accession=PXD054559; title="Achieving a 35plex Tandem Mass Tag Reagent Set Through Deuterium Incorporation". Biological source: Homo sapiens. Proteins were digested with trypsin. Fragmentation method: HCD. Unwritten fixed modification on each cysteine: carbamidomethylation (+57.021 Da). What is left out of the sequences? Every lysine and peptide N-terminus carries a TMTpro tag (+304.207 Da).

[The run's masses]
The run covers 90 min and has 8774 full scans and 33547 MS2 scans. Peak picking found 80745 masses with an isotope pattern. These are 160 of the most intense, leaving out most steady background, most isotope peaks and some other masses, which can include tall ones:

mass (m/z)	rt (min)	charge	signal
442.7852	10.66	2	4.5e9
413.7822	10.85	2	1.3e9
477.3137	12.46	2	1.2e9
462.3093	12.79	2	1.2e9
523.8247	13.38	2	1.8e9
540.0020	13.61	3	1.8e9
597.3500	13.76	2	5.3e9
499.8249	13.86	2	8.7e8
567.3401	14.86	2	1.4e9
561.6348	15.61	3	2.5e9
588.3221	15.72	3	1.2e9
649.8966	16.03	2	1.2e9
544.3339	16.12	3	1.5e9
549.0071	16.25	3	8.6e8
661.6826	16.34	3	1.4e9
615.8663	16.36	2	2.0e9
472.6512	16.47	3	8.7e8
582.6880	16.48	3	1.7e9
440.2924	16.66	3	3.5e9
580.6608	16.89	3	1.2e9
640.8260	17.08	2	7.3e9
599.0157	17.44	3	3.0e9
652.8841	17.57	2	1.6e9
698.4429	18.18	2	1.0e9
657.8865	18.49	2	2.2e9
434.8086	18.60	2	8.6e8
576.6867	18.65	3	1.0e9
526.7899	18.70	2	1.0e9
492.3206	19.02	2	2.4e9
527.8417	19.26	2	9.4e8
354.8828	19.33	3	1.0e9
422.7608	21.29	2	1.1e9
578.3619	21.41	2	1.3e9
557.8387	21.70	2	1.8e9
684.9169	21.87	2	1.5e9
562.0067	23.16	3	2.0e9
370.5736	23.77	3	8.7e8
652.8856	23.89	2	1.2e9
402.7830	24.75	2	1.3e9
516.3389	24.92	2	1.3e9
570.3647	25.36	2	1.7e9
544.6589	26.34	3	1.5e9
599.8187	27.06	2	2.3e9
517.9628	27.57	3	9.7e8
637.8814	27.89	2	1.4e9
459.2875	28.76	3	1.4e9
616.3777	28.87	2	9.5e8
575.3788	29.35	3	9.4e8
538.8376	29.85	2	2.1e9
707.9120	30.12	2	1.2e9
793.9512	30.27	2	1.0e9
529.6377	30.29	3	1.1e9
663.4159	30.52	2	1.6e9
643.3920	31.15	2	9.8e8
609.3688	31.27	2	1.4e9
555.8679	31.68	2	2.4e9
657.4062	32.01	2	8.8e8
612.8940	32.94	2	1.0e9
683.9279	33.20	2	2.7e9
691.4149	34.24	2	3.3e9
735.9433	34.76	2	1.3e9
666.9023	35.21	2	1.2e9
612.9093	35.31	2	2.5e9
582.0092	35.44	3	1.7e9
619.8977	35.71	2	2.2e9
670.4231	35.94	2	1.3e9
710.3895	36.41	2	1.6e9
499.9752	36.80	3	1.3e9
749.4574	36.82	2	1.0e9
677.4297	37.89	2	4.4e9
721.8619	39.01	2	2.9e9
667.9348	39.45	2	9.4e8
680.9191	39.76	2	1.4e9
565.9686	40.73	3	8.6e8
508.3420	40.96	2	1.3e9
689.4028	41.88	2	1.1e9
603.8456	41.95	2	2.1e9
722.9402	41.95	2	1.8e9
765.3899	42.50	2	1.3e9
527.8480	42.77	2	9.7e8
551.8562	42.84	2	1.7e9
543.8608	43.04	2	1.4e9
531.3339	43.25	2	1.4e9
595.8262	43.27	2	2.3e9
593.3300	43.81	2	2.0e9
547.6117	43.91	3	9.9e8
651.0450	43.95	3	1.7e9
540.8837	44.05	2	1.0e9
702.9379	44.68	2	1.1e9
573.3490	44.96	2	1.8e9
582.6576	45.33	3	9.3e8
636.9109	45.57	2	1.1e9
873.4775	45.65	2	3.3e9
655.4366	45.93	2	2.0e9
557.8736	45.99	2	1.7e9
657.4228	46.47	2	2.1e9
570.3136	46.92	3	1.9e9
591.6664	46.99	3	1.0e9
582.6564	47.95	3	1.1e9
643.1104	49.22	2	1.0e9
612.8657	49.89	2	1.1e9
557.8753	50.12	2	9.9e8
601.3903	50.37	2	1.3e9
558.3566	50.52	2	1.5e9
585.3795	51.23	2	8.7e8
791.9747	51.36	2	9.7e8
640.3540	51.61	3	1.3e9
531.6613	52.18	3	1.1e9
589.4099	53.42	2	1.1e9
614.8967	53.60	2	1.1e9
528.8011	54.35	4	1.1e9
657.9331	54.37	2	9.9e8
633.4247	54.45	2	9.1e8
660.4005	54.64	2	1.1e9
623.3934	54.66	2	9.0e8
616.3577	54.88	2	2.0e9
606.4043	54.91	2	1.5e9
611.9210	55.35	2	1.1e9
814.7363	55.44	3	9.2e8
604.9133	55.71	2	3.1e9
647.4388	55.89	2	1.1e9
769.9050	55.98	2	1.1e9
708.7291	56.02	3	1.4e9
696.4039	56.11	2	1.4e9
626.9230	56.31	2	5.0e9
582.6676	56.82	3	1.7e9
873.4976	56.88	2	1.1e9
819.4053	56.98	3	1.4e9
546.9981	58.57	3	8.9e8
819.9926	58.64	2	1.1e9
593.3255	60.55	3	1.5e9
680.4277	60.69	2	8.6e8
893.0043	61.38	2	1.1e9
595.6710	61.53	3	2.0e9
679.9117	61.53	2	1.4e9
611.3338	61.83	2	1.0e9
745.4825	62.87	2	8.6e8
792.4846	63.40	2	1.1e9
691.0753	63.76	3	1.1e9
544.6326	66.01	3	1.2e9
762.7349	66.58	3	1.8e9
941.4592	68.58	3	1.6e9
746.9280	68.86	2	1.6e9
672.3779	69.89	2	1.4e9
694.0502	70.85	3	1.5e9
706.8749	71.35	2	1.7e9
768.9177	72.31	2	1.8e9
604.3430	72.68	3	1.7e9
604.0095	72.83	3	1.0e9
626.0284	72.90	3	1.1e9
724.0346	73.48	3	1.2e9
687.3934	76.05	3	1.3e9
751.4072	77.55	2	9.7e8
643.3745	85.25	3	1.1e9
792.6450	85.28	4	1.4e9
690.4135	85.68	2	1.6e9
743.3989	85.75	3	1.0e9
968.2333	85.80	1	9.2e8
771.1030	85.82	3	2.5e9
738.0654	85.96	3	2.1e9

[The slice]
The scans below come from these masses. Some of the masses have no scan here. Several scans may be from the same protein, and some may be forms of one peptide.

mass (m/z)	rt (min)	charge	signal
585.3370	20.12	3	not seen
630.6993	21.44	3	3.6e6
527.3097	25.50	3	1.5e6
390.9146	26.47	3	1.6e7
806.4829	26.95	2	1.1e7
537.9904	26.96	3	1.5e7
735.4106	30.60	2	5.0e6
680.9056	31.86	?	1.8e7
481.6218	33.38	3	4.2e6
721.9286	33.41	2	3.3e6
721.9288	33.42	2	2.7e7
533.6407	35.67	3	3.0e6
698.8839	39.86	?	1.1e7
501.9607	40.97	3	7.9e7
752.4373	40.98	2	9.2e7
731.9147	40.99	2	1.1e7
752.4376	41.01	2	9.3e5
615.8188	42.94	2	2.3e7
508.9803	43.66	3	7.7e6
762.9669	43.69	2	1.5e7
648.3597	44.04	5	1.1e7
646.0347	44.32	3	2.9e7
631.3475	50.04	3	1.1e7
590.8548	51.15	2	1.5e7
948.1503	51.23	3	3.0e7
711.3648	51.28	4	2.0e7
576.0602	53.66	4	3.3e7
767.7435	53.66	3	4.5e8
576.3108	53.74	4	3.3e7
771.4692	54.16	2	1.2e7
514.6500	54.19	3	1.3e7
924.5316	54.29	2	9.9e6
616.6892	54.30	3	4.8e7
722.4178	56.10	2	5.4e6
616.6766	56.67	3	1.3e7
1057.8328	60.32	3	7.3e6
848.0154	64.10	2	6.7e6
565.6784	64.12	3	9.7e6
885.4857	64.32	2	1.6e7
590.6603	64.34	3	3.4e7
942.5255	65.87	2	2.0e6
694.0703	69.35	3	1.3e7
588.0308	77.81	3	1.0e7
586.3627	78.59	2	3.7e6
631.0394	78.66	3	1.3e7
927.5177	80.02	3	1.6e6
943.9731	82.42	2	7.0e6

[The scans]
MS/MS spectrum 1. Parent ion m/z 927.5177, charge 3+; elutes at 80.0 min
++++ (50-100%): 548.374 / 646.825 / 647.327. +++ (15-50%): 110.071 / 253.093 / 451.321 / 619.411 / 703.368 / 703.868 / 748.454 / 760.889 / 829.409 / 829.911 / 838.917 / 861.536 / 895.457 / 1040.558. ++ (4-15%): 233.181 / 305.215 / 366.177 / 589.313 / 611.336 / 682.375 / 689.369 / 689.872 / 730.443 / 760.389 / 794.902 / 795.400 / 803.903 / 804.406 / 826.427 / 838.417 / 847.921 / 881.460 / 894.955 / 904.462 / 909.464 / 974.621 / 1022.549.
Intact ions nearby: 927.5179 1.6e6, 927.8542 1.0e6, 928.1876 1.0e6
Fragment assignments:
451.321 → y1 +K
548.374 → y2 +P
619.411 → y3 +A
748.454 → y4 +E
861.536 → y5 +L
974.621 → y6 +I
682.375 → b3 +TEF
826.427 → b5 +SG
1040.558 → b7 +TI
589.313 → b8^2+ +H
646.825 → b9^2+ +D
703.368 → b10^2+ +I
760.389 → b11^2+ +N
803.903 → b12^2+ +S
730.443 → y4-H2O
909.464 → b6-H2O
1022.549 → b7-H2O
794.902 → b12-H2O^2+
795.400 → b12-NH3^2+
838.417 → b13-H2O^2+
894.955 → b14-H2O^2+
895.457 → b14-NH3^2+
253.093 → int(HD)
366.177 → int(IHD)
110.071 → imm H
305.215 → whole tag
647.327 → b9^2+ isotope
703.868 → b10^2+ isotope
760.889 → b11^2+ isotope
804.406 → b12^2+ isotope
Best match: TEFSGTIHDINSSLILEAPK
Conf.: almost certain

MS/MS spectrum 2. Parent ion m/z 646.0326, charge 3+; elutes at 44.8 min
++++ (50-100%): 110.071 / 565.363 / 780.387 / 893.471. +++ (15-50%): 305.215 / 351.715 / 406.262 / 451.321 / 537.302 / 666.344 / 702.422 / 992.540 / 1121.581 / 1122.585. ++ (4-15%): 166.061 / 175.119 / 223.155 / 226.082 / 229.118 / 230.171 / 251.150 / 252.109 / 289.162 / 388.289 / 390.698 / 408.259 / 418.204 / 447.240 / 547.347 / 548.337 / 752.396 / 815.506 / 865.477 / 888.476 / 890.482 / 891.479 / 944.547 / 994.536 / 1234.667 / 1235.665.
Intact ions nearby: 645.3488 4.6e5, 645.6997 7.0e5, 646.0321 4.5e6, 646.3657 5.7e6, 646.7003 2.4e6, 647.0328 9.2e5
Fragment assignments:
451.321 → y1 +K
565.363 → y2 +N
702.422 → y3 +H
351.715 → y3^2+
815.506 → y4 +L
408.259 → y4^2+
944.547 → y5 +E
406.262 → b1 +T
537.302 → b2 +M
666.344 → b3 +E
780.387 → b4 +N
893.471 → b5 +L
992.540 → b6 +V
1121.581 → b7 +E
1234.667 → b8 +L
548.337 → y2-NH3
752.396 → a4
865.477 → a5
223.155 → int(LH-CO)
229.118 → int(VE)
251.150 → int(LH)
252.109 → int(HN)
110.071 → imm H
305.215 → whole tag
1122.585 → b7 isotope
1235.665 → b8 isotope
Best match: TMENLVELHNK
Conf.: almost certain

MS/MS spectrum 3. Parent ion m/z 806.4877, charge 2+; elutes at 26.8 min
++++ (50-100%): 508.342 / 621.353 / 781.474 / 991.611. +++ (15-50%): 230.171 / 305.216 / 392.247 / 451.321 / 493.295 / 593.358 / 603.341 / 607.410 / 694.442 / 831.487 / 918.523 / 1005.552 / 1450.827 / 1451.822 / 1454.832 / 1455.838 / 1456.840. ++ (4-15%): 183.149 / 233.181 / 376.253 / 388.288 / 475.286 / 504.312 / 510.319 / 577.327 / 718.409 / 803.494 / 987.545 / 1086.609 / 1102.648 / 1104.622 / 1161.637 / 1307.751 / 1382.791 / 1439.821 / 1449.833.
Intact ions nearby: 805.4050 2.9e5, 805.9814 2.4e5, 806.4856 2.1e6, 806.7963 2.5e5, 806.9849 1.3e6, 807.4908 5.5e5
Fragment assignments:
451.321 → y1 +K
508.342 → y2 +G
607.410 → y3 +V
694.442 → y4 +S
781.474 → y5 +S
991.611 → y7 +PI
392.247 → b1 +S
493.295 → b2 +T
621.353 → b3 +Q
718.409 → b4 +P
831.487 → b5 +I
918.523 → b6 +S
1005.552 → b7 +S
1104.622 → b8 +V
1161.637 → b9 +G
1102.648 → y8-NH3
475.286 → b2-H2O
603.341 → b3-H2O
987.545 → b7-H2O
1086.609 → b8-H2O
593.358 → a3
803.494 → a5
305.216 → whole tag
Best match: STQPISSVGK
Conf.: highly likely

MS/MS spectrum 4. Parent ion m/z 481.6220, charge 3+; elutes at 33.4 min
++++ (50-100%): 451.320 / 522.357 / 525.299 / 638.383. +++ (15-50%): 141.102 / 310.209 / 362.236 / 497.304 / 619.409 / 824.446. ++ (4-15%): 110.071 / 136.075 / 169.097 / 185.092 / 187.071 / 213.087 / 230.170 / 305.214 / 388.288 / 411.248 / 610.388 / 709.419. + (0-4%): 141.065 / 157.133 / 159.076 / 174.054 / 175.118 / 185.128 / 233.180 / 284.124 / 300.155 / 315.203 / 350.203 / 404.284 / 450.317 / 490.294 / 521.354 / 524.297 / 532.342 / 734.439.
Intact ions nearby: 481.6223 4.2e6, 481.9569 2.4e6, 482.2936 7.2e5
Fragment assignments:
451.320 → y1 +K
522.357 → y2 +A
619.409 → y3 +P
310.209 → y3^2+
734.439 → y4 +D
362.236 → b1 +G
525.299 → b2 +Y
638.383 → b3 +L
709.419 → b4 +A
824.446 → b5 +D
497.304 → a2
610.388 → a3
141.102 → int(PA-CO)
157.133 → int(LA-CO)
159.076 → int(AD-CO)
169.097 → int(PA)
185.092 → int(DP-CO)
185.128 → int(LA)
187.071 → int(AD)
213.087 → int(DP)
284.124 → int(ADP)
300.155 → int(LAD)
136.075 → imm Y
305.214 → whole tag
Best match: GYLADPAK
Conf.: almost certain

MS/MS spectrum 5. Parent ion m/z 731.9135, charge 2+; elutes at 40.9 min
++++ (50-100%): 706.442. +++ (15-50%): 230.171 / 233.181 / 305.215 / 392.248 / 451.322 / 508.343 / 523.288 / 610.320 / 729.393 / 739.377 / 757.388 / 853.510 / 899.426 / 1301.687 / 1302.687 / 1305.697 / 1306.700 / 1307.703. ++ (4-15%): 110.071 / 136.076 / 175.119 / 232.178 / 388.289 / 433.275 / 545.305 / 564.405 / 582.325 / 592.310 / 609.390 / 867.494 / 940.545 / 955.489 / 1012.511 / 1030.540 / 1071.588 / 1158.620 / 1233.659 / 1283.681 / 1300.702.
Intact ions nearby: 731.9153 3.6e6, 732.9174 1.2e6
Fragment assignments:
451.322 → y1 +K
508.343 → y2 +G
609.390 → y3 +T
706.442 → y4 +P
853.510 → y5 +F
940.545 → y6 +S
1071.588 → y7 +M
392.248 → b1 +S
523.288 → b2 +M
610.320 → b3 +S
757.388 → b4 +F
955.489 → b6 +PT
1012.511 → b7 +G
592.310 → b3-H2O
739.377 → b4-H2O
582.325 → a3
729.393 → a4
305.215 → whole tag
Best match: SMSFPTGK
Conf.: almost certain

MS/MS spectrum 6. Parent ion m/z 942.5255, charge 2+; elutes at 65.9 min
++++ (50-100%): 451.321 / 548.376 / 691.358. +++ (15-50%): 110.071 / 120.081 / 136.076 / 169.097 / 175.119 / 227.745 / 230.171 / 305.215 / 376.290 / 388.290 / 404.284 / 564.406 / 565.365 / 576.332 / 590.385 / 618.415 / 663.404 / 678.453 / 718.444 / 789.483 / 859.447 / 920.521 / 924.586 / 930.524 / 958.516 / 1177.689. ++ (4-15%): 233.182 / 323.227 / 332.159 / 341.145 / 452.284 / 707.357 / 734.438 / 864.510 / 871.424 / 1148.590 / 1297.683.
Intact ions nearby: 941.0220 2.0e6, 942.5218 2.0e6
Fragment assignments: no ion series assigned
Best match: no peptide assigned

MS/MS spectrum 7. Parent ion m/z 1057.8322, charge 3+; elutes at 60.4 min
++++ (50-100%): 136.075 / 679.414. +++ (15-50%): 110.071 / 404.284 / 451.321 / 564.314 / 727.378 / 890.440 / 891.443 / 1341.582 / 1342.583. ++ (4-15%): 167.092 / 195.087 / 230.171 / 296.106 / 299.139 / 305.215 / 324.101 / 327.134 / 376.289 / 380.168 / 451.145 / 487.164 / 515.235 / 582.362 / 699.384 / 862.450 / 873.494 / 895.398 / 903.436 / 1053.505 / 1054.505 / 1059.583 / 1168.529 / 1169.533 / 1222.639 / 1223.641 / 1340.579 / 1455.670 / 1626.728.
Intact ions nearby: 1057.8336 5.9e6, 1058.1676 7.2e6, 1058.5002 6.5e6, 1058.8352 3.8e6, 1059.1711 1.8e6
Fragment assignments:
451.321 → y1 +K
582.362 → y2 +M
679.414 → y3 +P
873.494 → y5 +GH
404.284 → b1 +V
564.314 → b2 +C
727.378 → b3 +Y
890.440 → b4 +Y
1053.505 → b5 +Y
1168.529 → b6 +D
1340.579 → b8 +GD
376.289 → a1
699.384 → a3
862.450 → a4
167.092 → int(GH-CO)
195.087 → int(GH)
296.106 → int(CY-CO)
299.139 → int(YY-CO)
324.101 → int(CY)
327.134 → int(YY)
380.168 → int(GQGH)
451.145 → int(YDGD)
487.164 → int(CYY)
110.071 → imm H
136.075 → imm Y
305.215 → whole tag
1169.533 → b6 isotope
Best match: VCYYYDGDIGNYYYGQGHPMK
Conf.: almost certain

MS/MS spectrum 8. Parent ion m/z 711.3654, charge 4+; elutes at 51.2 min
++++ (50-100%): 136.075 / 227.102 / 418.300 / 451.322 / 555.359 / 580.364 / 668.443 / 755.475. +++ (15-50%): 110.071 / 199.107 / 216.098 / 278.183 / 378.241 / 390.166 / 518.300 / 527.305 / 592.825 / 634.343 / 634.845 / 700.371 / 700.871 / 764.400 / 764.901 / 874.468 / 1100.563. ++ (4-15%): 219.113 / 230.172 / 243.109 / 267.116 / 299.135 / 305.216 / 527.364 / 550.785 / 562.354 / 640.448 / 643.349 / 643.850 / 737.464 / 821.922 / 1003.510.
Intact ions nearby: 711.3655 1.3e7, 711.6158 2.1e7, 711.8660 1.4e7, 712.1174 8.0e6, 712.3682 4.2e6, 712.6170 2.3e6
Fragment assignments:
451.322 → y1 +K
580.364 → y2 +E
874.468 → y4 +YM
1003.510 → y5 +E
1100.563 → y6 +P
550.785 → y6^2+
418.300 → b1 +L
555.359 → b2 +H
278.183 → b2^2+
668.443 → b3 +I
755.475 → b4 +S
378.241 → b4^2+
527.305 → b7^2+ +PSN
592.825 → b8^2+ +M
643.349 → b9^2+ +T
700.371 → b10^2+ +N
764.400 → b11^2+ +Q
562.354 → y2-H2O
737.464 → b4-H2O
518.300 → b7-H2O^2+
634.343 → b9-H2O^2+
527.364 → a2
640.448 → a3
199.107 → int(TP)
216.098 → int(TN)
227.102 → int(PE)
243.109 → int(NQ)
299.135 → int(PSN)
390.166 → int(PEY)
110.071 → imm H
136.075 → imm Y
305.216 → whole tag
634.845 → b9-H2O^2+ isotope
643.850 → b9^2+ isotope
700.871 → b10^2+ isotope
764.901 → b11^2+ isotope
Best match: LHISPSNMTNQNTPEYMEK
Conf.: almost certain

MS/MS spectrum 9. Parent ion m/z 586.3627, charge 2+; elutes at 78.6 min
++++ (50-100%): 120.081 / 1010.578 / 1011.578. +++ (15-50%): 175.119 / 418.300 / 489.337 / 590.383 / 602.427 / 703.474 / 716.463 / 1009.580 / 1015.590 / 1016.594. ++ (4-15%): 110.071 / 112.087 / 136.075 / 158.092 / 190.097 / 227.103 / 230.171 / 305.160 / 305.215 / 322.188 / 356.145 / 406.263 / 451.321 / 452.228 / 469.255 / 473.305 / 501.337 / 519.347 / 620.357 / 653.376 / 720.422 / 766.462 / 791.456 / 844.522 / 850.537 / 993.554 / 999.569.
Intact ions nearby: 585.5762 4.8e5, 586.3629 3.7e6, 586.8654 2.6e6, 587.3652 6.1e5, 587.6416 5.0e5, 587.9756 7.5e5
Fragment assignments:
175.119 → y1 +R
322.188 → y2 +F
469.255 → y3 +F
653.376 → y5 +AL
766.462 → y6 +I
406.263 → b1 +T
519.347 → b2 +I
590.383 → b3 +A
703.474 → b4 +L
850.537 → b5 +F
158.092 → y1-NH3
305.160 → y2-NH3
452.228 → y3-NH3
501.337 → b2-H2O
112.087 → imm R-NH3
120.081 → imm F
305.215 → whole tag
Best match: TIALFFR
Conf.: almost certain

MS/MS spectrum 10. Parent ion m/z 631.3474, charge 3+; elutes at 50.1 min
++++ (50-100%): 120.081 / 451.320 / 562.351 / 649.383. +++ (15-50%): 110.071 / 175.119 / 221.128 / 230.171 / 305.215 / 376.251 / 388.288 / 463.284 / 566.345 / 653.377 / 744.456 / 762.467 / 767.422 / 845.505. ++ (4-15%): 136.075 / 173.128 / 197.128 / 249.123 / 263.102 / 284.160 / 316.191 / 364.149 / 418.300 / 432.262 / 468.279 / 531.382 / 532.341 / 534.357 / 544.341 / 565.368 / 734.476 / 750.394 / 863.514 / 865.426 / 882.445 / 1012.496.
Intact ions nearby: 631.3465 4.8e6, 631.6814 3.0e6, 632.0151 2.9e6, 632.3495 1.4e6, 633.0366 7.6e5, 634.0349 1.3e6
Fragment assignments:
451.320 → y1 +K
566.345 → y2 +D
653.377 → y3 +S
767.422 → y4 +N
882.445 → y5 +D
376.251 → b1 +A
463.284 → b2 +S
562.351 → b3 +V
649.383 → b4 +S
762.467 → b5 +I
863.514 → b6 +T
750.394 → y4-NH3
865.426 → y5-NH3
1012.496 → y6-NH3
544.341 → b3-H2O
744.456 → b5-H2O
845.505 → b6-H2O
534.357 → a3
734.476 → a5
221.128 → int(TF-CO)
249.123 → int(TF)
263.102 → int(FD)
364.149 → int(TFD)
120.081 → imm F
305.215 → whole tag
Best match: ASVSITFDNSDK
Conf.: almost certain

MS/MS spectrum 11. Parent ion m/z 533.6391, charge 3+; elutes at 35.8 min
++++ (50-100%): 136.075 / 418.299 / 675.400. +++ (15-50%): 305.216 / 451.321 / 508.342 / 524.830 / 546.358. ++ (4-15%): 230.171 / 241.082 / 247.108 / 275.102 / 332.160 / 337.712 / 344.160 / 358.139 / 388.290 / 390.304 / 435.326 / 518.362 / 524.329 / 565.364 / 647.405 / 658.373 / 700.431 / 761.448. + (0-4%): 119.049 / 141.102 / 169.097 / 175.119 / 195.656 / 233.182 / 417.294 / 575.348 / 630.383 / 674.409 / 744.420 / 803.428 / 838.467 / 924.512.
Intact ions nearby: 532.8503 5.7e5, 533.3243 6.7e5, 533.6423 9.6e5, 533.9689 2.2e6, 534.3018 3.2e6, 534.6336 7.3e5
Fragment assignments:
451.321 → y1 +K
418.299 → b1 +L
546.358 → b2 +Q
761.448 → b4 +QS
744.420 → b4-NH3
390.304 → a1
518.362 → a2
136.075 → imm Y
305.216 → whole tag
Best match: LQQSSYHK
Conf.: highly likely

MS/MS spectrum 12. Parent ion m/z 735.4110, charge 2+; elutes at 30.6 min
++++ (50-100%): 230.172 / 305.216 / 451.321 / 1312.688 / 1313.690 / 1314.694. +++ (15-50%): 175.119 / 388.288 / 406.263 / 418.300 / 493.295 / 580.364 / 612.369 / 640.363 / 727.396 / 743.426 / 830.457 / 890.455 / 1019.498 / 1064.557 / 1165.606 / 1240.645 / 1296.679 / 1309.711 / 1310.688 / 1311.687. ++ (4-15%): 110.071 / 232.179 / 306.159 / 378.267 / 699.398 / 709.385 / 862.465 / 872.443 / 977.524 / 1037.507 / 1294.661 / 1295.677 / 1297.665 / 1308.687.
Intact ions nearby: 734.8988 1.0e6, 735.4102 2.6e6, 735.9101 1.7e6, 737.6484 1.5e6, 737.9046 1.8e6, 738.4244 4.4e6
Fragment assignments:
451.321 → y1 +K
580.364 → y2 +E
743.426 → y3 +Y
830.457 → y4 +S
977.524 → y5 +F
1064.557 → y6 +S
406.263 → b1 +T
493.295 → b2 +S
640.363 → b3 +F
727.396 → b4 +S
890.455 → b5 +Y
1019.498 → b6 +E
709.385 → b4-H2O
872.443 → b5-H2O
378.267 → a1
612.369 → a3
699.398 → a4
862.465 → a5
305.216 → whole tag
Best match: TSFSYEK
Conf.: almost certain

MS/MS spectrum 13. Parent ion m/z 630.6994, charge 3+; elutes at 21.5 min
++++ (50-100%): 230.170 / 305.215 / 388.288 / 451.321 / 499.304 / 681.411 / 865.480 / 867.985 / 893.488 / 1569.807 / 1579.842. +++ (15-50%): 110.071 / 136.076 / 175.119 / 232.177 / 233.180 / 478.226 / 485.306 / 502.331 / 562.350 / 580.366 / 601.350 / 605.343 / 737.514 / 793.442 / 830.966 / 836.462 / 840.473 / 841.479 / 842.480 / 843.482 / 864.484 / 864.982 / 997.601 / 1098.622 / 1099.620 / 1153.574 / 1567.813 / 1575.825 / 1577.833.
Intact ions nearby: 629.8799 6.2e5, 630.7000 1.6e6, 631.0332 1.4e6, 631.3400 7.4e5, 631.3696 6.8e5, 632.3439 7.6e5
Fragment assignments:
451.321 → y1 +K
580.366 → y2 +E
681.411 → y3 +T
893.488 → y5 +PD
1153.574 → y7 +ME
737.514 → b1 +K
997.601 → b3 +ME
499.304 → b3^2+
605.343 → b5^2+ +PD
562.350 → y2-H2O
305.215 → whole tag
Best match: KMEPDTEK
Conf.: almost certain

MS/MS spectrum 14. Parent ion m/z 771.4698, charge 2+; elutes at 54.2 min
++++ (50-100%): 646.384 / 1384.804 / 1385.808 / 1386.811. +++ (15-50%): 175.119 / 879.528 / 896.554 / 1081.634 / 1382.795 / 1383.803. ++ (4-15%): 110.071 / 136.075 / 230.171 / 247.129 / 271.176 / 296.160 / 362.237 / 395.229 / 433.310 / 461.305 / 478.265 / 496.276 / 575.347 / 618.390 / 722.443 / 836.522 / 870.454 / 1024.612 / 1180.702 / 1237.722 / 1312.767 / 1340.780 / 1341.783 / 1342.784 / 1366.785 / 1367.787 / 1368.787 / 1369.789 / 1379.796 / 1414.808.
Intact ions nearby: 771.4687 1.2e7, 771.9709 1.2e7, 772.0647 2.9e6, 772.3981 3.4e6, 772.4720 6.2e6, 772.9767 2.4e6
Fragment assignments:
175.119 → y1 +R
896.554 → y8
1024.612 → y10 +GA
1081.634 → y11 +G
1180.702 → y12 +V
362.237 → b1 +G
461.305 → b2 +V
575.347 → b4 +GG
646.384 → b5 +A
271.176 → y2-NH3
879.528 → y8-NH3
433.310 → a2
618.390 → a5
296.160 → int(PPT)
395.229 → int(PPTV)
496.276 → int(PPTVT)
Best match: GVGGAPPTVTLLR
Conf.: almost certain

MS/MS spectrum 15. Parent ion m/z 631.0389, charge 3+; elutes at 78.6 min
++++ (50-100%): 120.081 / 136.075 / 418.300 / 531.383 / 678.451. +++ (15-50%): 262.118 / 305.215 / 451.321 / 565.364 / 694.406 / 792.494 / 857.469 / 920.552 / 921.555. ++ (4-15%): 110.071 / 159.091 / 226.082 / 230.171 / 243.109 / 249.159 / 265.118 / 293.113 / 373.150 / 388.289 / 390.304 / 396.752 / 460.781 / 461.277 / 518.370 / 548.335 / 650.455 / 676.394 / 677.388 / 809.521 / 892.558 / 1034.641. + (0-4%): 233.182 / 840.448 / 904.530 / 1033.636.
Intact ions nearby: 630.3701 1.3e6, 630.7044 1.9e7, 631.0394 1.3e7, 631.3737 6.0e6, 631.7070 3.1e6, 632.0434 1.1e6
Fragment assignments:
451.321 → y1 +K
565.364 → y2 +N
694.406 → y3 +E
857.469 → y4 +Y
418.300 → b1 +I
531.383 → b2 +L
678.451 → b3 +F
792.494 → b4 +N
920.552 → b5 +Q
1033.636 → b6 +L
548.335 → y2-NH3
676.394 → y3-H2O
840.448 → y4-NH3
390.304 → a1
650.455 → a3
892.558 → a5
243.109 → int(NQ)
262.118 → int(FN)
265.118 → int(YE-CO)
293.113 → int(YE)
120.081 → imm F
136.075 → imm Y
305.215 → whole tag
921.555 → b5 isotope
1034.641 → b6 isotope
Best match: ILFNQLYENK at M+1
Conf.: almost certain

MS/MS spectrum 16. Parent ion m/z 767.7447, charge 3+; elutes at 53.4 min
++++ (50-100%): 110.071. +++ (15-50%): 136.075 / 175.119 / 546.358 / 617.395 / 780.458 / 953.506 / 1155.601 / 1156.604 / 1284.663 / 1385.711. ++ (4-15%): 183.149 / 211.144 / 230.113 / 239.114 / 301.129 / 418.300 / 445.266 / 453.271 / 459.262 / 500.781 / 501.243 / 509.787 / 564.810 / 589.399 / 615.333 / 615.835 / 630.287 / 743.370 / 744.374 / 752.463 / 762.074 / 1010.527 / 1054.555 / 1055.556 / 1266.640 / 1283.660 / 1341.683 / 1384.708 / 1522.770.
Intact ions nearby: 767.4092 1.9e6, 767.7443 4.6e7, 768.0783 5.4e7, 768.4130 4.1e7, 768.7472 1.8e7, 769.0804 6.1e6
Fragment assignments:
175.119 → y1 +R
501.243 → y3 +YY
630.287 → y4 +E
743.370 → y5 +I
953.506 → y7 +PL
1054.555 → y8 +T
1155.601 → y9 +T
1283.660 → y10 +Q
1384.708 → y11 +T
418.300 → b1 +L
546.358 → b2 +Q
617.395 → b3 +A
780.458 → b4 +Y
459.262 → b5^2+ +H
509.787 → b6^2+ +T
1266.640 → y10-NH3
500.781 → b6-H2O^2+
564.810 → b7-H2O^2+
615.333 → b8-H2O^2+
589.399 → a3
752.463 → a4
762.074 → precursor-NH3^3+
183.149 → int(PL-CO)
211.144 → int(PL)
230.113 → int(TQ)
239.114 → int(HT)
301.129 → int(YH)
453.271 → int(PLIE)
110.071 → imm H
136.075 → imm Y
615.835 → b8-H2O^2+ isotope
1055.556 → y8 isotope
1156.604 → y9 isotope
Best match: LQAYHTQTTPLIEYYR
Conf.: almost certain

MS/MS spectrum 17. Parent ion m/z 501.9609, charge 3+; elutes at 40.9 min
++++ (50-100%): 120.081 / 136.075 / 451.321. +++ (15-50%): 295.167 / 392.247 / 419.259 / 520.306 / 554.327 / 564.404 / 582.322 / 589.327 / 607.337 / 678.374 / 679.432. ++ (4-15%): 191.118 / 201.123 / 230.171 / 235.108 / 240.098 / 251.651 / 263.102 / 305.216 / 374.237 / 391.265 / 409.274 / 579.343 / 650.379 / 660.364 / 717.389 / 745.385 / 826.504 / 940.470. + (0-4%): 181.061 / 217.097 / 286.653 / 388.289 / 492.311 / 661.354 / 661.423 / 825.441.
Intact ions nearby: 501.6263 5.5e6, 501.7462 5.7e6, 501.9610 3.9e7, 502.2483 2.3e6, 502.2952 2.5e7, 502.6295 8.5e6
Fragment assignments:
451.321 → y1 +K
564.404 → y2 +L
679.432 → y3 +D
826.504 → y4 +F
392.247 → b1 +S
520.306 → b2 +Q
607.337 → b3 +S
678.374 → b4 +A
825.441 → b5 +F
940.470 → b6 +D
661.423 → y3-H2O
589.327 → b3-H2O
660.364 → b4-H2O
661.354 → b4-NH3
492.311 → a2
579.343 → a3
650.379 → a4
235.108 → int(FD-CO)
263.102 → int(FD)
120.081 → imm F
305.216 → whole tag
Best match: SQSAFDLK
Conf.: almost certain

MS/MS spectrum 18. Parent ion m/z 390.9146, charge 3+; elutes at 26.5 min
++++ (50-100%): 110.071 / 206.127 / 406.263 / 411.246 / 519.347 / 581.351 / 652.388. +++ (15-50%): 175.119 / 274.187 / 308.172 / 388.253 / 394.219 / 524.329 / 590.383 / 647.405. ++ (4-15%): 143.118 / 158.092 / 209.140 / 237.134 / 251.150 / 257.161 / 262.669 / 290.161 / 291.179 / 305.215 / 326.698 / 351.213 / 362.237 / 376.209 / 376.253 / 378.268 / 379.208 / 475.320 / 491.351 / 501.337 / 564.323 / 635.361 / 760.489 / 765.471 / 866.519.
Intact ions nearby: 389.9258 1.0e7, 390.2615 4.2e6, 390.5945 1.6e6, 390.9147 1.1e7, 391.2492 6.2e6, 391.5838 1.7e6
Fragment assignments:
175.119 → y1 +R
274.187 → y2 +V
411.246 → y3 +H
206.127 → y3^2+
524.329 → y4 +L
262.669 → y4^2+
581.351 → y5 +G
291.179 → y5^2+
652.388 → y6 +A
326.698 → y6^2+
765.471 → y7 +L
406.263 → b1 +T
519.347 → b2 +L
590.383 → b3 +A
647.405 → b4 +G
760.489 → b5 +L
158.092 → y1-NH3
257.161 → y2-NH3
394.219 → y3-NH3
564.323 → y5-NH3
635.361 → y6-NH3
501.337 → b2-H2O
378.268 → a1
491.351 → a2
209.140 → int(HV-CO)
237.134 → int(HV)
251.150 → int(LH)
308.172 → int(GLH)
379.208 → int(AGLH)
110.071 → imm H
305.215 → whole tag
Best match: TLAGLHVR
Conf.: almost certain

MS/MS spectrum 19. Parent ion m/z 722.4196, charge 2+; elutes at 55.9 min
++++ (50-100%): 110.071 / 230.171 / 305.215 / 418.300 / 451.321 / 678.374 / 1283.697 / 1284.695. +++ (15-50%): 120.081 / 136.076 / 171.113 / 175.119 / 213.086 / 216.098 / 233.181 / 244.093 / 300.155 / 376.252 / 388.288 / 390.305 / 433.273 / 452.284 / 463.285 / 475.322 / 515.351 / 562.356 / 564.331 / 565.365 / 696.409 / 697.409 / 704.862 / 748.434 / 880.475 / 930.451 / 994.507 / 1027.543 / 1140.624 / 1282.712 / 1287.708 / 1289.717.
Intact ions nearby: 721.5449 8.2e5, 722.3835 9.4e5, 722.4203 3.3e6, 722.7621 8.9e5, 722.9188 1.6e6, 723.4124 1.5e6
Fragment assignments:
451.321 → y1 +K
565.365 → y2 +N
696.409 → y3 +M
418.300 → b1 +L
475.322 → b2 +G
562.356 → b3 +S
748.434 → b4 +W
390.305 → a1
305.215 → whole tag
Best match: LGSWMNK
Conf.: almost certain

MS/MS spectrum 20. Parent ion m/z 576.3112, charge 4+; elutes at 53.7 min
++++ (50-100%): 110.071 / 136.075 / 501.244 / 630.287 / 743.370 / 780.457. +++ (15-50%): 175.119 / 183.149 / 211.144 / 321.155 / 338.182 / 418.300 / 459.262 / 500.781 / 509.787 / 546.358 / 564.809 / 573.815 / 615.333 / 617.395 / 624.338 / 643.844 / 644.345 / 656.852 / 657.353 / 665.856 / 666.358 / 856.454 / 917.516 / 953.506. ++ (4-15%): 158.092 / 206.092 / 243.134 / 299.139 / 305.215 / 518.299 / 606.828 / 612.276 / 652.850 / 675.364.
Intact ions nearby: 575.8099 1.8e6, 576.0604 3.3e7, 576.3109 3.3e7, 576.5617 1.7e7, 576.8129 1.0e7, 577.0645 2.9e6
Fragment assignments:
175.119 → y1 +R
338.182 → y2 +Y
501.244 → y3 +Y
630.287 → y4 +E
743.370 → y5 +I
856.454 → y6 +L
953.506 → y7 +P
418.300 → b1 +L
546.358 → b2 +Q
617.395 → b3 +A
780.457 → b4 +Y
917.516 → b5 +H
459.262 → b5^2+
509.787 → b6^2+ +T
573.815 → b7^2+ +Q
624.338 → b8^2+ +T
158.092 → y1-NH3
321.155 → y2-NH3
612.276 → y4-H2O
500.781 → b6-H2O^2+
564.809 → b7-H2O^2+
615.333 → b8-H2O^2+
665.856 → b9-H2O^2+
183.149 → int(PL-CO)
211.144 → int(PL)
243.134 → int(IE)
110.071 → imm H
136.075 → imm Y
305.215 → whole tag
666.358 → b9-H2O^2+ isotope
Best match: LQAYHTQTTPLIEYYR at M+1
Conf.: almost certain

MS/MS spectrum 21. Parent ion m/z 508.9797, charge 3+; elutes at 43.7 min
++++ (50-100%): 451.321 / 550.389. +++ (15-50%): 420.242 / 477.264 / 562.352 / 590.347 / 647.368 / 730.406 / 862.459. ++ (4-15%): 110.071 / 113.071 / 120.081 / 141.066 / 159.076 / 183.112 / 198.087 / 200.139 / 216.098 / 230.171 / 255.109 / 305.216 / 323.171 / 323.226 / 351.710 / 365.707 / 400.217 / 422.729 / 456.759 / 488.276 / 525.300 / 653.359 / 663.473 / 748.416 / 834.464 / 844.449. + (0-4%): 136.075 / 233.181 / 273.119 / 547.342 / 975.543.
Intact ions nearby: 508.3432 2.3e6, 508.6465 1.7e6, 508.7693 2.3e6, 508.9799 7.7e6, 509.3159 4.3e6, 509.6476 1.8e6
Fragment assignments:
451.321 → y1 +K
550.389 → y2 +V
663.473 → y3 +L
420.242 → b1 +N[Deamidated]
477.264 → b2 +G
590.347 → b3 +I
647.368 → b4 +G
748.416 → b5 +T
862.459 → b6 +N
975.543 → b7 +L
730.406 → b5-H2O
844.449 → b6-H2O
562.352 → a3
834.464 → a6
141.066 → int(GT-H2O)
159.076 → int(GT)
198.087 → int(TN-H2O)
216.098 → int(TN)
255.109 → int(GTN-H2O)
273.119 → int(GTN)
305.216 → whole tag
Best match: N[Deamidated]GIGTNLVK
Conf.: almost certain

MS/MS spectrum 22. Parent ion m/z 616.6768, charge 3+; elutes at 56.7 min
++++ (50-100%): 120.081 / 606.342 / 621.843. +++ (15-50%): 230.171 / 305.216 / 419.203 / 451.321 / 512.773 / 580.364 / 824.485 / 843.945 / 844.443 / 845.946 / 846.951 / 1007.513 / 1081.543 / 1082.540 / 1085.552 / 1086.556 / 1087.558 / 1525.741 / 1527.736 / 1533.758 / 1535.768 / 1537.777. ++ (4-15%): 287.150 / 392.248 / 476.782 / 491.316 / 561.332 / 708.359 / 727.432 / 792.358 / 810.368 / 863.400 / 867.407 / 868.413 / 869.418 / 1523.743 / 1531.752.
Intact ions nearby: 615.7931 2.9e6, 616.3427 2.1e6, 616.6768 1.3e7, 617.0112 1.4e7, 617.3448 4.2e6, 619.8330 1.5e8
Fragment assignments:
451.321 → y1 +K
580.364 → y2 +E
727.432 → y3 +F
824.485 → y4 +P
621.843 → y7^2+ +FRD
392.248 → b1 +S
491.316 → b2 +V
606.342 → b3 +D
512.773 → b6^2+ +FRD
1007.513 → b6-NH3
419.203 → int(DFR)
120.081 → imm F
305.216 → whole tag
Best match: SVDFRDPFEK
Conf.: almost certain

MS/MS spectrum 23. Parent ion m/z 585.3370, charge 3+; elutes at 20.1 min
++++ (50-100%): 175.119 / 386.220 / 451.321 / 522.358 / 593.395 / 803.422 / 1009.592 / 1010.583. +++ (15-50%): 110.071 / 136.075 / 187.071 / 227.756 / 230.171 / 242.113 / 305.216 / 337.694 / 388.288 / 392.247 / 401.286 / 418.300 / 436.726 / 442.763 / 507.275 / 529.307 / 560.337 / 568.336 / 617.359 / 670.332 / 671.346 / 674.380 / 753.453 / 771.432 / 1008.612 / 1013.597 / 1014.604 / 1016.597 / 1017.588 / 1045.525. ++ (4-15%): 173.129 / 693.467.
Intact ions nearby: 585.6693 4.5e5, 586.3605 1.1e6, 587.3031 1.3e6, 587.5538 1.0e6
Fragment assignments:
451.321 → y1 +K
522.358 → y2 +A
593.395 → y3 +A
392.247 → b1 +S
560.337 → b3 +PA
617.359 → b4 +G
674.380 → b5 +G
803.422 → b6 +E
305.216 → whole tag
Best match: SPAGGESATVAAK
Conf.: almost certain

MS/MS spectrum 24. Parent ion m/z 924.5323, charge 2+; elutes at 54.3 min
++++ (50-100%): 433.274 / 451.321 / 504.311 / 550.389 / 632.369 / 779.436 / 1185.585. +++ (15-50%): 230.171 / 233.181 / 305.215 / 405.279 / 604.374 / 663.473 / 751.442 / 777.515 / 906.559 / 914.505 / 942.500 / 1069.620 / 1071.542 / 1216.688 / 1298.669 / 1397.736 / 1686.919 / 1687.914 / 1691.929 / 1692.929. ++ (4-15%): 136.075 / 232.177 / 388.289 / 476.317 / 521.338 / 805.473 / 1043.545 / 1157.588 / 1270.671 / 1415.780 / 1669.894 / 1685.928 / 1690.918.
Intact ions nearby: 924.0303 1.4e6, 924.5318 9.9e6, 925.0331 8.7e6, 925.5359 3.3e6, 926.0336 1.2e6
Fragment assignments:
451.321 → y1 +K
550.389 → y2 +V
663.473 → y3 +I
777.515 → y4 +N
906.559 → y5 +E
1069.620 → y6 +Y
1216.688 → y7 +F
1415.780 → y9 +AQ
433.274 → b1 +Q
504.311 → b2 +A
632.369 → b3 +Q
779.436 → b4 +F
942.500 → b5 +Y
1071.542 → b6 +E
1185.585 → b7 +N
1298.669 → b8 +I
1397.736 → b9 +V
405.279 → a1
476.317 → a2
604.374 → a3
751.442 → a4
914.505 → a5
1043.545 → a6
1157.588 → a7
1270.671 → a8
136.075 → imm Y
305.215 → whole tag
Best match: QAQFYENIVK
Conf.: almost certain

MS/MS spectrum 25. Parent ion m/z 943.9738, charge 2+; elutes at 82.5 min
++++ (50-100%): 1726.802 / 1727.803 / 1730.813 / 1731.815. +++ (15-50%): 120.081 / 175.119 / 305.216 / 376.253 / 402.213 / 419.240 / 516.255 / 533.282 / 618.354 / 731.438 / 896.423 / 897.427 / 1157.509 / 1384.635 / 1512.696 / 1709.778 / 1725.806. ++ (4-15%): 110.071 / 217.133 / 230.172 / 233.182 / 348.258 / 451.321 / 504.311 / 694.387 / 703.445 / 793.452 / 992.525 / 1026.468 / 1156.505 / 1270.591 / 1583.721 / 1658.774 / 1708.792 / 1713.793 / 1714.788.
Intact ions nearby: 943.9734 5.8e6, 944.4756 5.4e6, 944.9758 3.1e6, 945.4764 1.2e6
Fragment assignments:
175.119 → y1 +R
419.240 → y3 +PF
533.282 → y4 +N
896.423 → y7 +SFE
1156.505 → y9 +ME
376.253 → b1 +A
504.311 → b2 +Q
618.354 → b3 +N
731.438 → b4 +I
402.213 → y3-NH3
516.255 → y4-NH3
348.258 → a1
703.445 → a4
120.081 → imm F
305.216 → whole tag
897.427 → y7 isotope
Best match: AQNIMESFENPFR
Conf.: almost certain

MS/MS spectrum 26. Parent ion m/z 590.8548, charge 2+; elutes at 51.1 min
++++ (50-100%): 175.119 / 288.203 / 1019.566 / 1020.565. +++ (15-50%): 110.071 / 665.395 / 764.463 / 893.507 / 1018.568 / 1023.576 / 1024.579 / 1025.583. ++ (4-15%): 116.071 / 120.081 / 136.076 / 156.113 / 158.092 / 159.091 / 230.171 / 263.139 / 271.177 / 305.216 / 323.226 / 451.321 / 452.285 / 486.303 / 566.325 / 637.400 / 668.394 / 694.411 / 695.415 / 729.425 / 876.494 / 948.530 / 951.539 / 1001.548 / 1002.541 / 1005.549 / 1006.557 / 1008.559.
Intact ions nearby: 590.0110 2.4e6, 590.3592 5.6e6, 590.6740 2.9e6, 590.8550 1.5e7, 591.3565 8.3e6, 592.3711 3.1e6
Fragment assignments:
175.119 → y1 +R
288.203 → y2 +L
729.425 → y7
452.285 → b1 +F
566.325 → b3 +GG
665.395 → b4 +V
764.463 → b5 +V
893.507 → b6 +E
158.092 → y1-NH3
271.177 → y2-NH3
637.400 → a4
120.081 → imm F
305.216 → whole tag
Best match: FGGVVELR
Conf.: almost certain

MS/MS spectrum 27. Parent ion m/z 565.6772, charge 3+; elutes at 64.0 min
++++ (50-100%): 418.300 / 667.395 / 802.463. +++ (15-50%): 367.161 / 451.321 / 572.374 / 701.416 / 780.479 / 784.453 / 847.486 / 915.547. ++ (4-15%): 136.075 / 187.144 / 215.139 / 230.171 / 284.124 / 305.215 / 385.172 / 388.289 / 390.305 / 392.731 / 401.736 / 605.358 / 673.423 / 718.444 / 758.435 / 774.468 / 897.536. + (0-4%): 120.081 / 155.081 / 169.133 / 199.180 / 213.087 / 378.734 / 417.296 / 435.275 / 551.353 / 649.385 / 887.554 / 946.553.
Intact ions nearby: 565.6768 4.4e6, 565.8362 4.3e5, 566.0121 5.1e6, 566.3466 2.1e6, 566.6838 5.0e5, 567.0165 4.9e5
Fragment assignments:
451.321 → y1 +K
667.395 → y3 +TD
780.479 → y4 +I
418.300 → b1 +L
572.374 → b3 +PG
701.416 → b4 +E
802.463 → b5 +T
915.547 → b6 +L
649.385 → y3-H2O
784.453 → b5-H2O
897.536 → b6-H2O
390.305 → a1
673.423 → a4
774.468 → a5
887.554 → a6
155.081 → int(PG)
187.144 → int(TL-CO)
215.139 → int(TL)
284.124 → int(PGE)
385.172 → int(PGET)
305.215 → whole tag
Best match: LPGETLITDK
Conf.: almost certain

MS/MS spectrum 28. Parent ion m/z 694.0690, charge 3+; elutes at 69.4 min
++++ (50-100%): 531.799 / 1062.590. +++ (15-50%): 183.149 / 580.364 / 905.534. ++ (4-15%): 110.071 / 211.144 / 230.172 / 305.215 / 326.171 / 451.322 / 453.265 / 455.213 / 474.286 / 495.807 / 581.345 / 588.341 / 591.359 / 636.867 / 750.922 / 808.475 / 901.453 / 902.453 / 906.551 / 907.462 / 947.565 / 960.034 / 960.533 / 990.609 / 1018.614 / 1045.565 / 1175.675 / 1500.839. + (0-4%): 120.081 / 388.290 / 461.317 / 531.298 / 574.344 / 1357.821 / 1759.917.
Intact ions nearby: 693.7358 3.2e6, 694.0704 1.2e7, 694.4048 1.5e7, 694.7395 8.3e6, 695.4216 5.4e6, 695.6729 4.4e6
Fragment assignments:
451.322 → y1 +K
580.364 → y2 +E
808.475 → y4 +LD
905.534 → y5 +P
453.265 → y5^2+
1018.614 → y6 +I
461.317 → b1 +R
947.565 → b5
474.286 → b5^2+
1062.590 → b6 +D
531.799 → b6^2+
1175.675 → b7 +I
588.341 → b7^2+
636.867 → b8^2+ +P
1500.839 → b10 +LD
750.922 → b10^2+
591.359 → b2-NH3
1045.565 → b6-NH3
183.149 → int(PL-CO)
211.144 → int(PL)
326.171 → int(DIP)
455.213 → int(PLED)
120.081 → imm F
305.215 → whole tag
Best match: RFPLEDIPLDEK
Conf.: almost certain

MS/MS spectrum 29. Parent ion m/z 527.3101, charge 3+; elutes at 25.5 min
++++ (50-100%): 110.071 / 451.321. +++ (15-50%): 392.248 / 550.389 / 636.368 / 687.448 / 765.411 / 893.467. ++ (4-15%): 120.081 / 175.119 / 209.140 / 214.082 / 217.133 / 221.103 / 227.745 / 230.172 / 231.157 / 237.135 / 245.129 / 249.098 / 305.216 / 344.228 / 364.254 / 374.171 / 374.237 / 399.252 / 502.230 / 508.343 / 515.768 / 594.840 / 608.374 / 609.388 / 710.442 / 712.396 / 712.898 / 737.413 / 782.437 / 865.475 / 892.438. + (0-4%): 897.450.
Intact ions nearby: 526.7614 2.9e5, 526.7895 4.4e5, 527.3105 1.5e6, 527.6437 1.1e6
Fragment assignments:
451.321 → y1 +K
550.389 → y2 +V
687.448 → y3 +H
344.228 → y3^2+
594.840 → y7^2+
392.248 → b1 +S
636.368 → b3 +PF
765.411 → b4 +E
893.467 → b5 +Q
515.768 → b6^2+ +H
364.254 → a1
608.374 → a3
737.413 → a4
865.475 → a5
209.140 → int(HV-CO)
217.133 → int(PF-CO)
237.135 → int(HV)
245.129 → int(PF)
374.171 → int(PFE)
502.230 → int(PFEQ)
110.071 → imm H
120.081 → imm F
305.216 → whole tag
Best match: SPFEQHVK
Conf.: almost certain

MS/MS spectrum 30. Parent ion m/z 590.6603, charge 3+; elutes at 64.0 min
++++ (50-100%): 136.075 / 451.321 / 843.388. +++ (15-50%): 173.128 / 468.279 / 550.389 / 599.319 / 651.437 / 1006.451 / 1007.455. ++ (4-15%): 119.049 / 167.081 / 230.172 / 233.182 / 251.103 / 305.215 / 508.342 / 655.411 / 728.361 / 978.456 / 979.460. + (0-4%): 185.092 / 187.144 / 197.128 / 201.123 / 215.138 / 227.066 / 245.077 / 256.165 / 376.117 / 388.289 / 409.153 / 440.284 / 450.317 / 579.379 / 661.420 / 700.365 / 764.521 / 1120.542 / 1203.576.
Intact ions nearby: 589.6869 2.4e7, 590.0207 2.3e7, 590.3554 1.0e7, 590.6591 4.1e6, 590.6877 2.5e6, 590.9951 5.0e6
Fragment assignments:
451.321 → y1 +K
550.389 → y2 +V
651.437 → y3 +T
764.521 → y4 +L
468.279 → b1 +Y
599.319 → b2 +M
728.361 → b3 +E
843.388 → b4 +D
1006.451 → b5 +Y
440.284 → a1
700.365 → a3
978.456 → a5
173.128 → int(TV-CO)
187.144 → int(LT-CO)
197.128 → int(LT-H2O)
201.123 → int(TV)
215.138 → int(LT)
227.066 → int(ED-H2O)
245.077 → int(ED)
376.117 → int(MED)
136.075 → imm Y
305.215 → whole tag
979.460 → a5 isotope
Best match: YMEDYLTVK
Conf.: almost certain

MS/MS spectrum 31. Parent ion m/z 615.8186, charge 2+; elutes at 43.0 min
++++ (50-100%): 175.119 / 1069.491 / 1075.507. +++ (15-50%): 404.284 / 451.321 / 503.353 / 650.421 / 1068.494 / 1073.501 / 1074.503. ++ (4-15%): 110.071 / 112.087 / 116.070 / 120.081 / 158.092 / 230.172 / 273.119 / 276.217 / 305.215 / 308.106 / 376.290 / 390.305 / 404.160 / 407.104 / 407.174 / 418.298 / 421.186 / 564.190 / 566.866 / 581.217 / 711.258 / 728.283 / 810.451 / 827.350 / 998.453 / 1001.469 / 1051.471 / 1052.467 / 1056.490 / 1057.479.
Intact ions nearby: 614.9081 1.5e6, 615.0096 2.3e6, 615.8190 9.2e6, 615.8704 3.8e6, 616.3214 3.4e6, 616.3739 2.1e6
Fragment assignments:
175.119 → y1 +R
421.186 → y3 +MD
581.217 → y4 +C
728.283 → y5 +F
827.350 → y6 +V
404.284 → b1 +V
503.353 → b2 +V
650.421 → b3 +F
810.451 → b4 +C
158.092 → y1-NH3
273.119 → y2-NH3
404.160 → y3-NH3
564.190 → y4-NH3
711.258 → y5-NH3
376.290 → a1
407.104 → int(CMD)
407.174 → int(VFC)
112.087 → imm R-NH3
120.081 → imm F
305.215 → whole tag
Best match: VVFCMDR
Conf.: almost certain

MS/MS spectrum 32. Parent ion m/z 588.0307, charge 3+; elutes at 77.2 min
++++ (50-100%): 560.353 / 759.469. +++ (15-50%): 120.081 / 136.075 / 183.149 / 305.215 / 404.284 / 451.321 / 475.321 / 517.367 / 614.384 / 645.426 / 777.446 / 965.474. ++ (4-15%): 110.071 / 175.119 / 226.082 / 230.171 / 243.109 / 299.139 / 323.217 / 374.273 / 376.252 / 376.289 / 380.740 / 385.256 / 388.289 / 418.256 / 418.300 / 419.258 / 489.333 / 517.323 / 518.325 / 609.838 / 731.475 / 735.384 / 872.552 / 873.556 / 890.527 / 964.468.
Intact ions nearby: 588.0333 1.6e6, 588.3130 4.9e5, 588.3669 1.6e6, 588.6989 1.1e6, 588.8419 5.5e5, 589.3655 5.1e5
Fragment assignments:
451.321 → y1 +K
614.384 → y2 +Y
777.446 → y3 +Y
890.527 → y4 +I
404.284 → b1 +V
517.367 → b2 +I
645.426 → b3 +Q
759.469 → b4 +N
872.552 → b5 +I
376.289 → a1
731.475 → a4
243.109 → int(QN)
136.075 → imm Y
305.215 → whole tag
873.556 → b5 isotope
Best match: VIQNIIYYK
Conf.: almost certain

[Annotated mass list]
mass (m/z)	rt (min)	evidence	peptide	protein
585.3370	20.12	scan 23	SPAGGESATVAAK	NAA30
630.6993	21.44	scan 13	KMEPDTEK	RBBP6
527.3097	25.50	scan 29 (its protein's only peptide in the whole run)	SPFEQHVK	FAM3A (rests on one peptide)
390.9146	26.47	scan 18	TLAGLHVR	UBR1
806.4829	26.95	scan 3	STQPISSVGK	RBBP6
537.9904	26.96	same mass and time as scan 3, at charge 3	STQPISSVGK	RBBP6
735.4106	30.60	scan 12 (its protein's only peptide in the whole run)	TSFSYEK	WNK3 (rests on one peptide)
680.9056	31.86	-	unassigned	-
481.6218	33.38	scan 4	GYLADPAK	MRPL15
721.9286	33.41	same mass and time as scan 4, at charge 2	GYLADPAK	MRPL15
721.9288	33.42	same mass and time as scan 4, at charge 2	GYLADPAK	MRPL15
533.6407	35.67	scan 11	LQQSSYHK	SMC2
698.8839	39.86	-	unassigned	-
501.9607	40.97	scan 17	SQSAFDLK	SMC2
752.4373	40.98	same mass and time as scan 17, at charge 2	SQSAFDLK	SMC2
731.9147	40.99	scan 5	SMSFPTGK	EXOSC10
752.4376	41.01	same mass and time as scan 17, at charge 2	SQSAFDLK	SMC2
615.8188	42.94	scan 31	VVFCMDR	DNAJC7
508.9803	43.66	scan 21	N[Deamidated]GIGTNLVK	NAA30
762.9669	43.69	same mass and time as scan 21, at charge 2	N[Deamidated]GIGTNLVK	NAA30
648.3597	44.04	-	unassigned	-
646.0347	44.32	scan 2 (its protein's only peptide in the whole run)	TMENLVELHNK	TULP3 (rests on one peptide)
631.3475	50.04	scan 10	ASVSITFDNSDK	SMC2
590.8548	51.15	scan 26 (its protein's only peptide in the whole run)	FGGVVELR	RPIA (rests on one peptide)
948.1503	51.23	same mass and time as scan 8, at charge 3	LHISPSNMTNQNTPEYMEK	HDAC2
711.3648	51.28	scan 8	LHISPSNMTNQNTPEYMEK	HDAC2
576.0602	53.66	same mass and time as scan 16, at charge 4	LQAYHTQTTPLIEYYR	AK2
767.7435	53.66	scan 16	LQAYHTQTTPLIEYYR	AK2
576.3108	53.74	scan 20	LQAYHTQTTPLIEYYR at M+1	AK2
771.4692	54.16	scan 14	GVGGAPPTVTLLR	LRP1
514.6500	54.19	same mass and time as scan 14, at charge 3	GVGGAPPTVTLLR	LRP1
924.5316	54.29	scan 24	QAQFYENIVK	DOCK1
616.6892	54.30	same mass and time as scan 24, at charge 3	QAQFYENIVK	DOCK1
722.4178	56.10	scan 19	LGSWMNK	UBR1
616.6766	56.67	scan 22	SVDFRDPFEK	RBBP6
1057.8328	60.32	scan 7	VCYYYDGDIGNYYYGQGHPMK	HDAC2
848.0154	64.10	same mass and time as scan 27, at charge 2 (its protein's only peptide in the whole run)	LPGETLITDK	MTM1 (rests on one peptide)
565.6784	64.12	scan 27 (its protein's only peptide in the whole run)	LPGETLITDK	MTM1 (rests on one peptide)
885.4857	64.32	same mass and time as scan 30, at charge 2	YMEDYLTVK	PRMT1
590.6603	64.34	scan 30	YMEDYLTVK	PRMT1
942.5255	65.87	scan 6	unassigned	-
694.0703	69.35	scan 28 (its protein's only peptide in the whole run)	RFPLEDIPLDEK	AGPAT3 (rests on one peptide)
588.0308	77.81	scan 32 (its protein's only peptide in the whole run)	VIQNIIYYK	PHKB (rests on one peptide)
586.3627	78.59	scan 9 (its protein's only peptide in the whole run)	TIALFFR	TCF25 (rests on one peptide)
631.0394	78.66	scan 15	ILFNQLYENK at M+1	DOCK1
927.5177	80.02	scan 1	TEFSGTIHDINSSLILEAPK	PATJ
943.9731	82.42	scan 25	AQNIMESFENPFR	EXOSC10

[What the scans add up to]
- Scans 3, 13 and 22: 3 peptides of E3 ubiquitin-protein ligase RBBP6 (RBBP6, Q7Z6E9). These scans cover residues 815-824, 1183-1190 and 1335-1344 of its 1792 residues.
- Scans 5 and 25: 2 peptides of Exosome complex component 10 (EXOSC10, Q01780). These scans cover residues 681-693 and 866-873 of its 885 residues.
- Scans 7 and 8: 2 peptides of Histone deacetylase 2 (HDAC2, Q92769). These scans cover residues 12-32 and 344-362 of its 488 residues.
- Scans 10, 11 and 17: 3 peptides of Structural maintenance of chromosomes protein 2 (SMC2, O95347). These scans cover residues 77-88, 313-320 and 733-740 of its 1197 residues.
- Scans 15 and 24: 2 peptides of Dedicator of cytokinesis protein 1 (DOCK1, Q14185). These scans cover residues 754-763 and 1321-1330 of its 1865 residues.
- Scans 18 and 19: 2 peptides of E3 ubiquitin-protein ligase UBR1 (UBR1, Q8IWV7). These scans cover residues 317-323 and 614-621 of its 1749 residues.
- Scans 21 and 23: 2 peptides of N-alpha-acetyltransferase 30 (NAA30, Q147X3). These scans cover residues 55-67 and 296-304 of its 362 residues.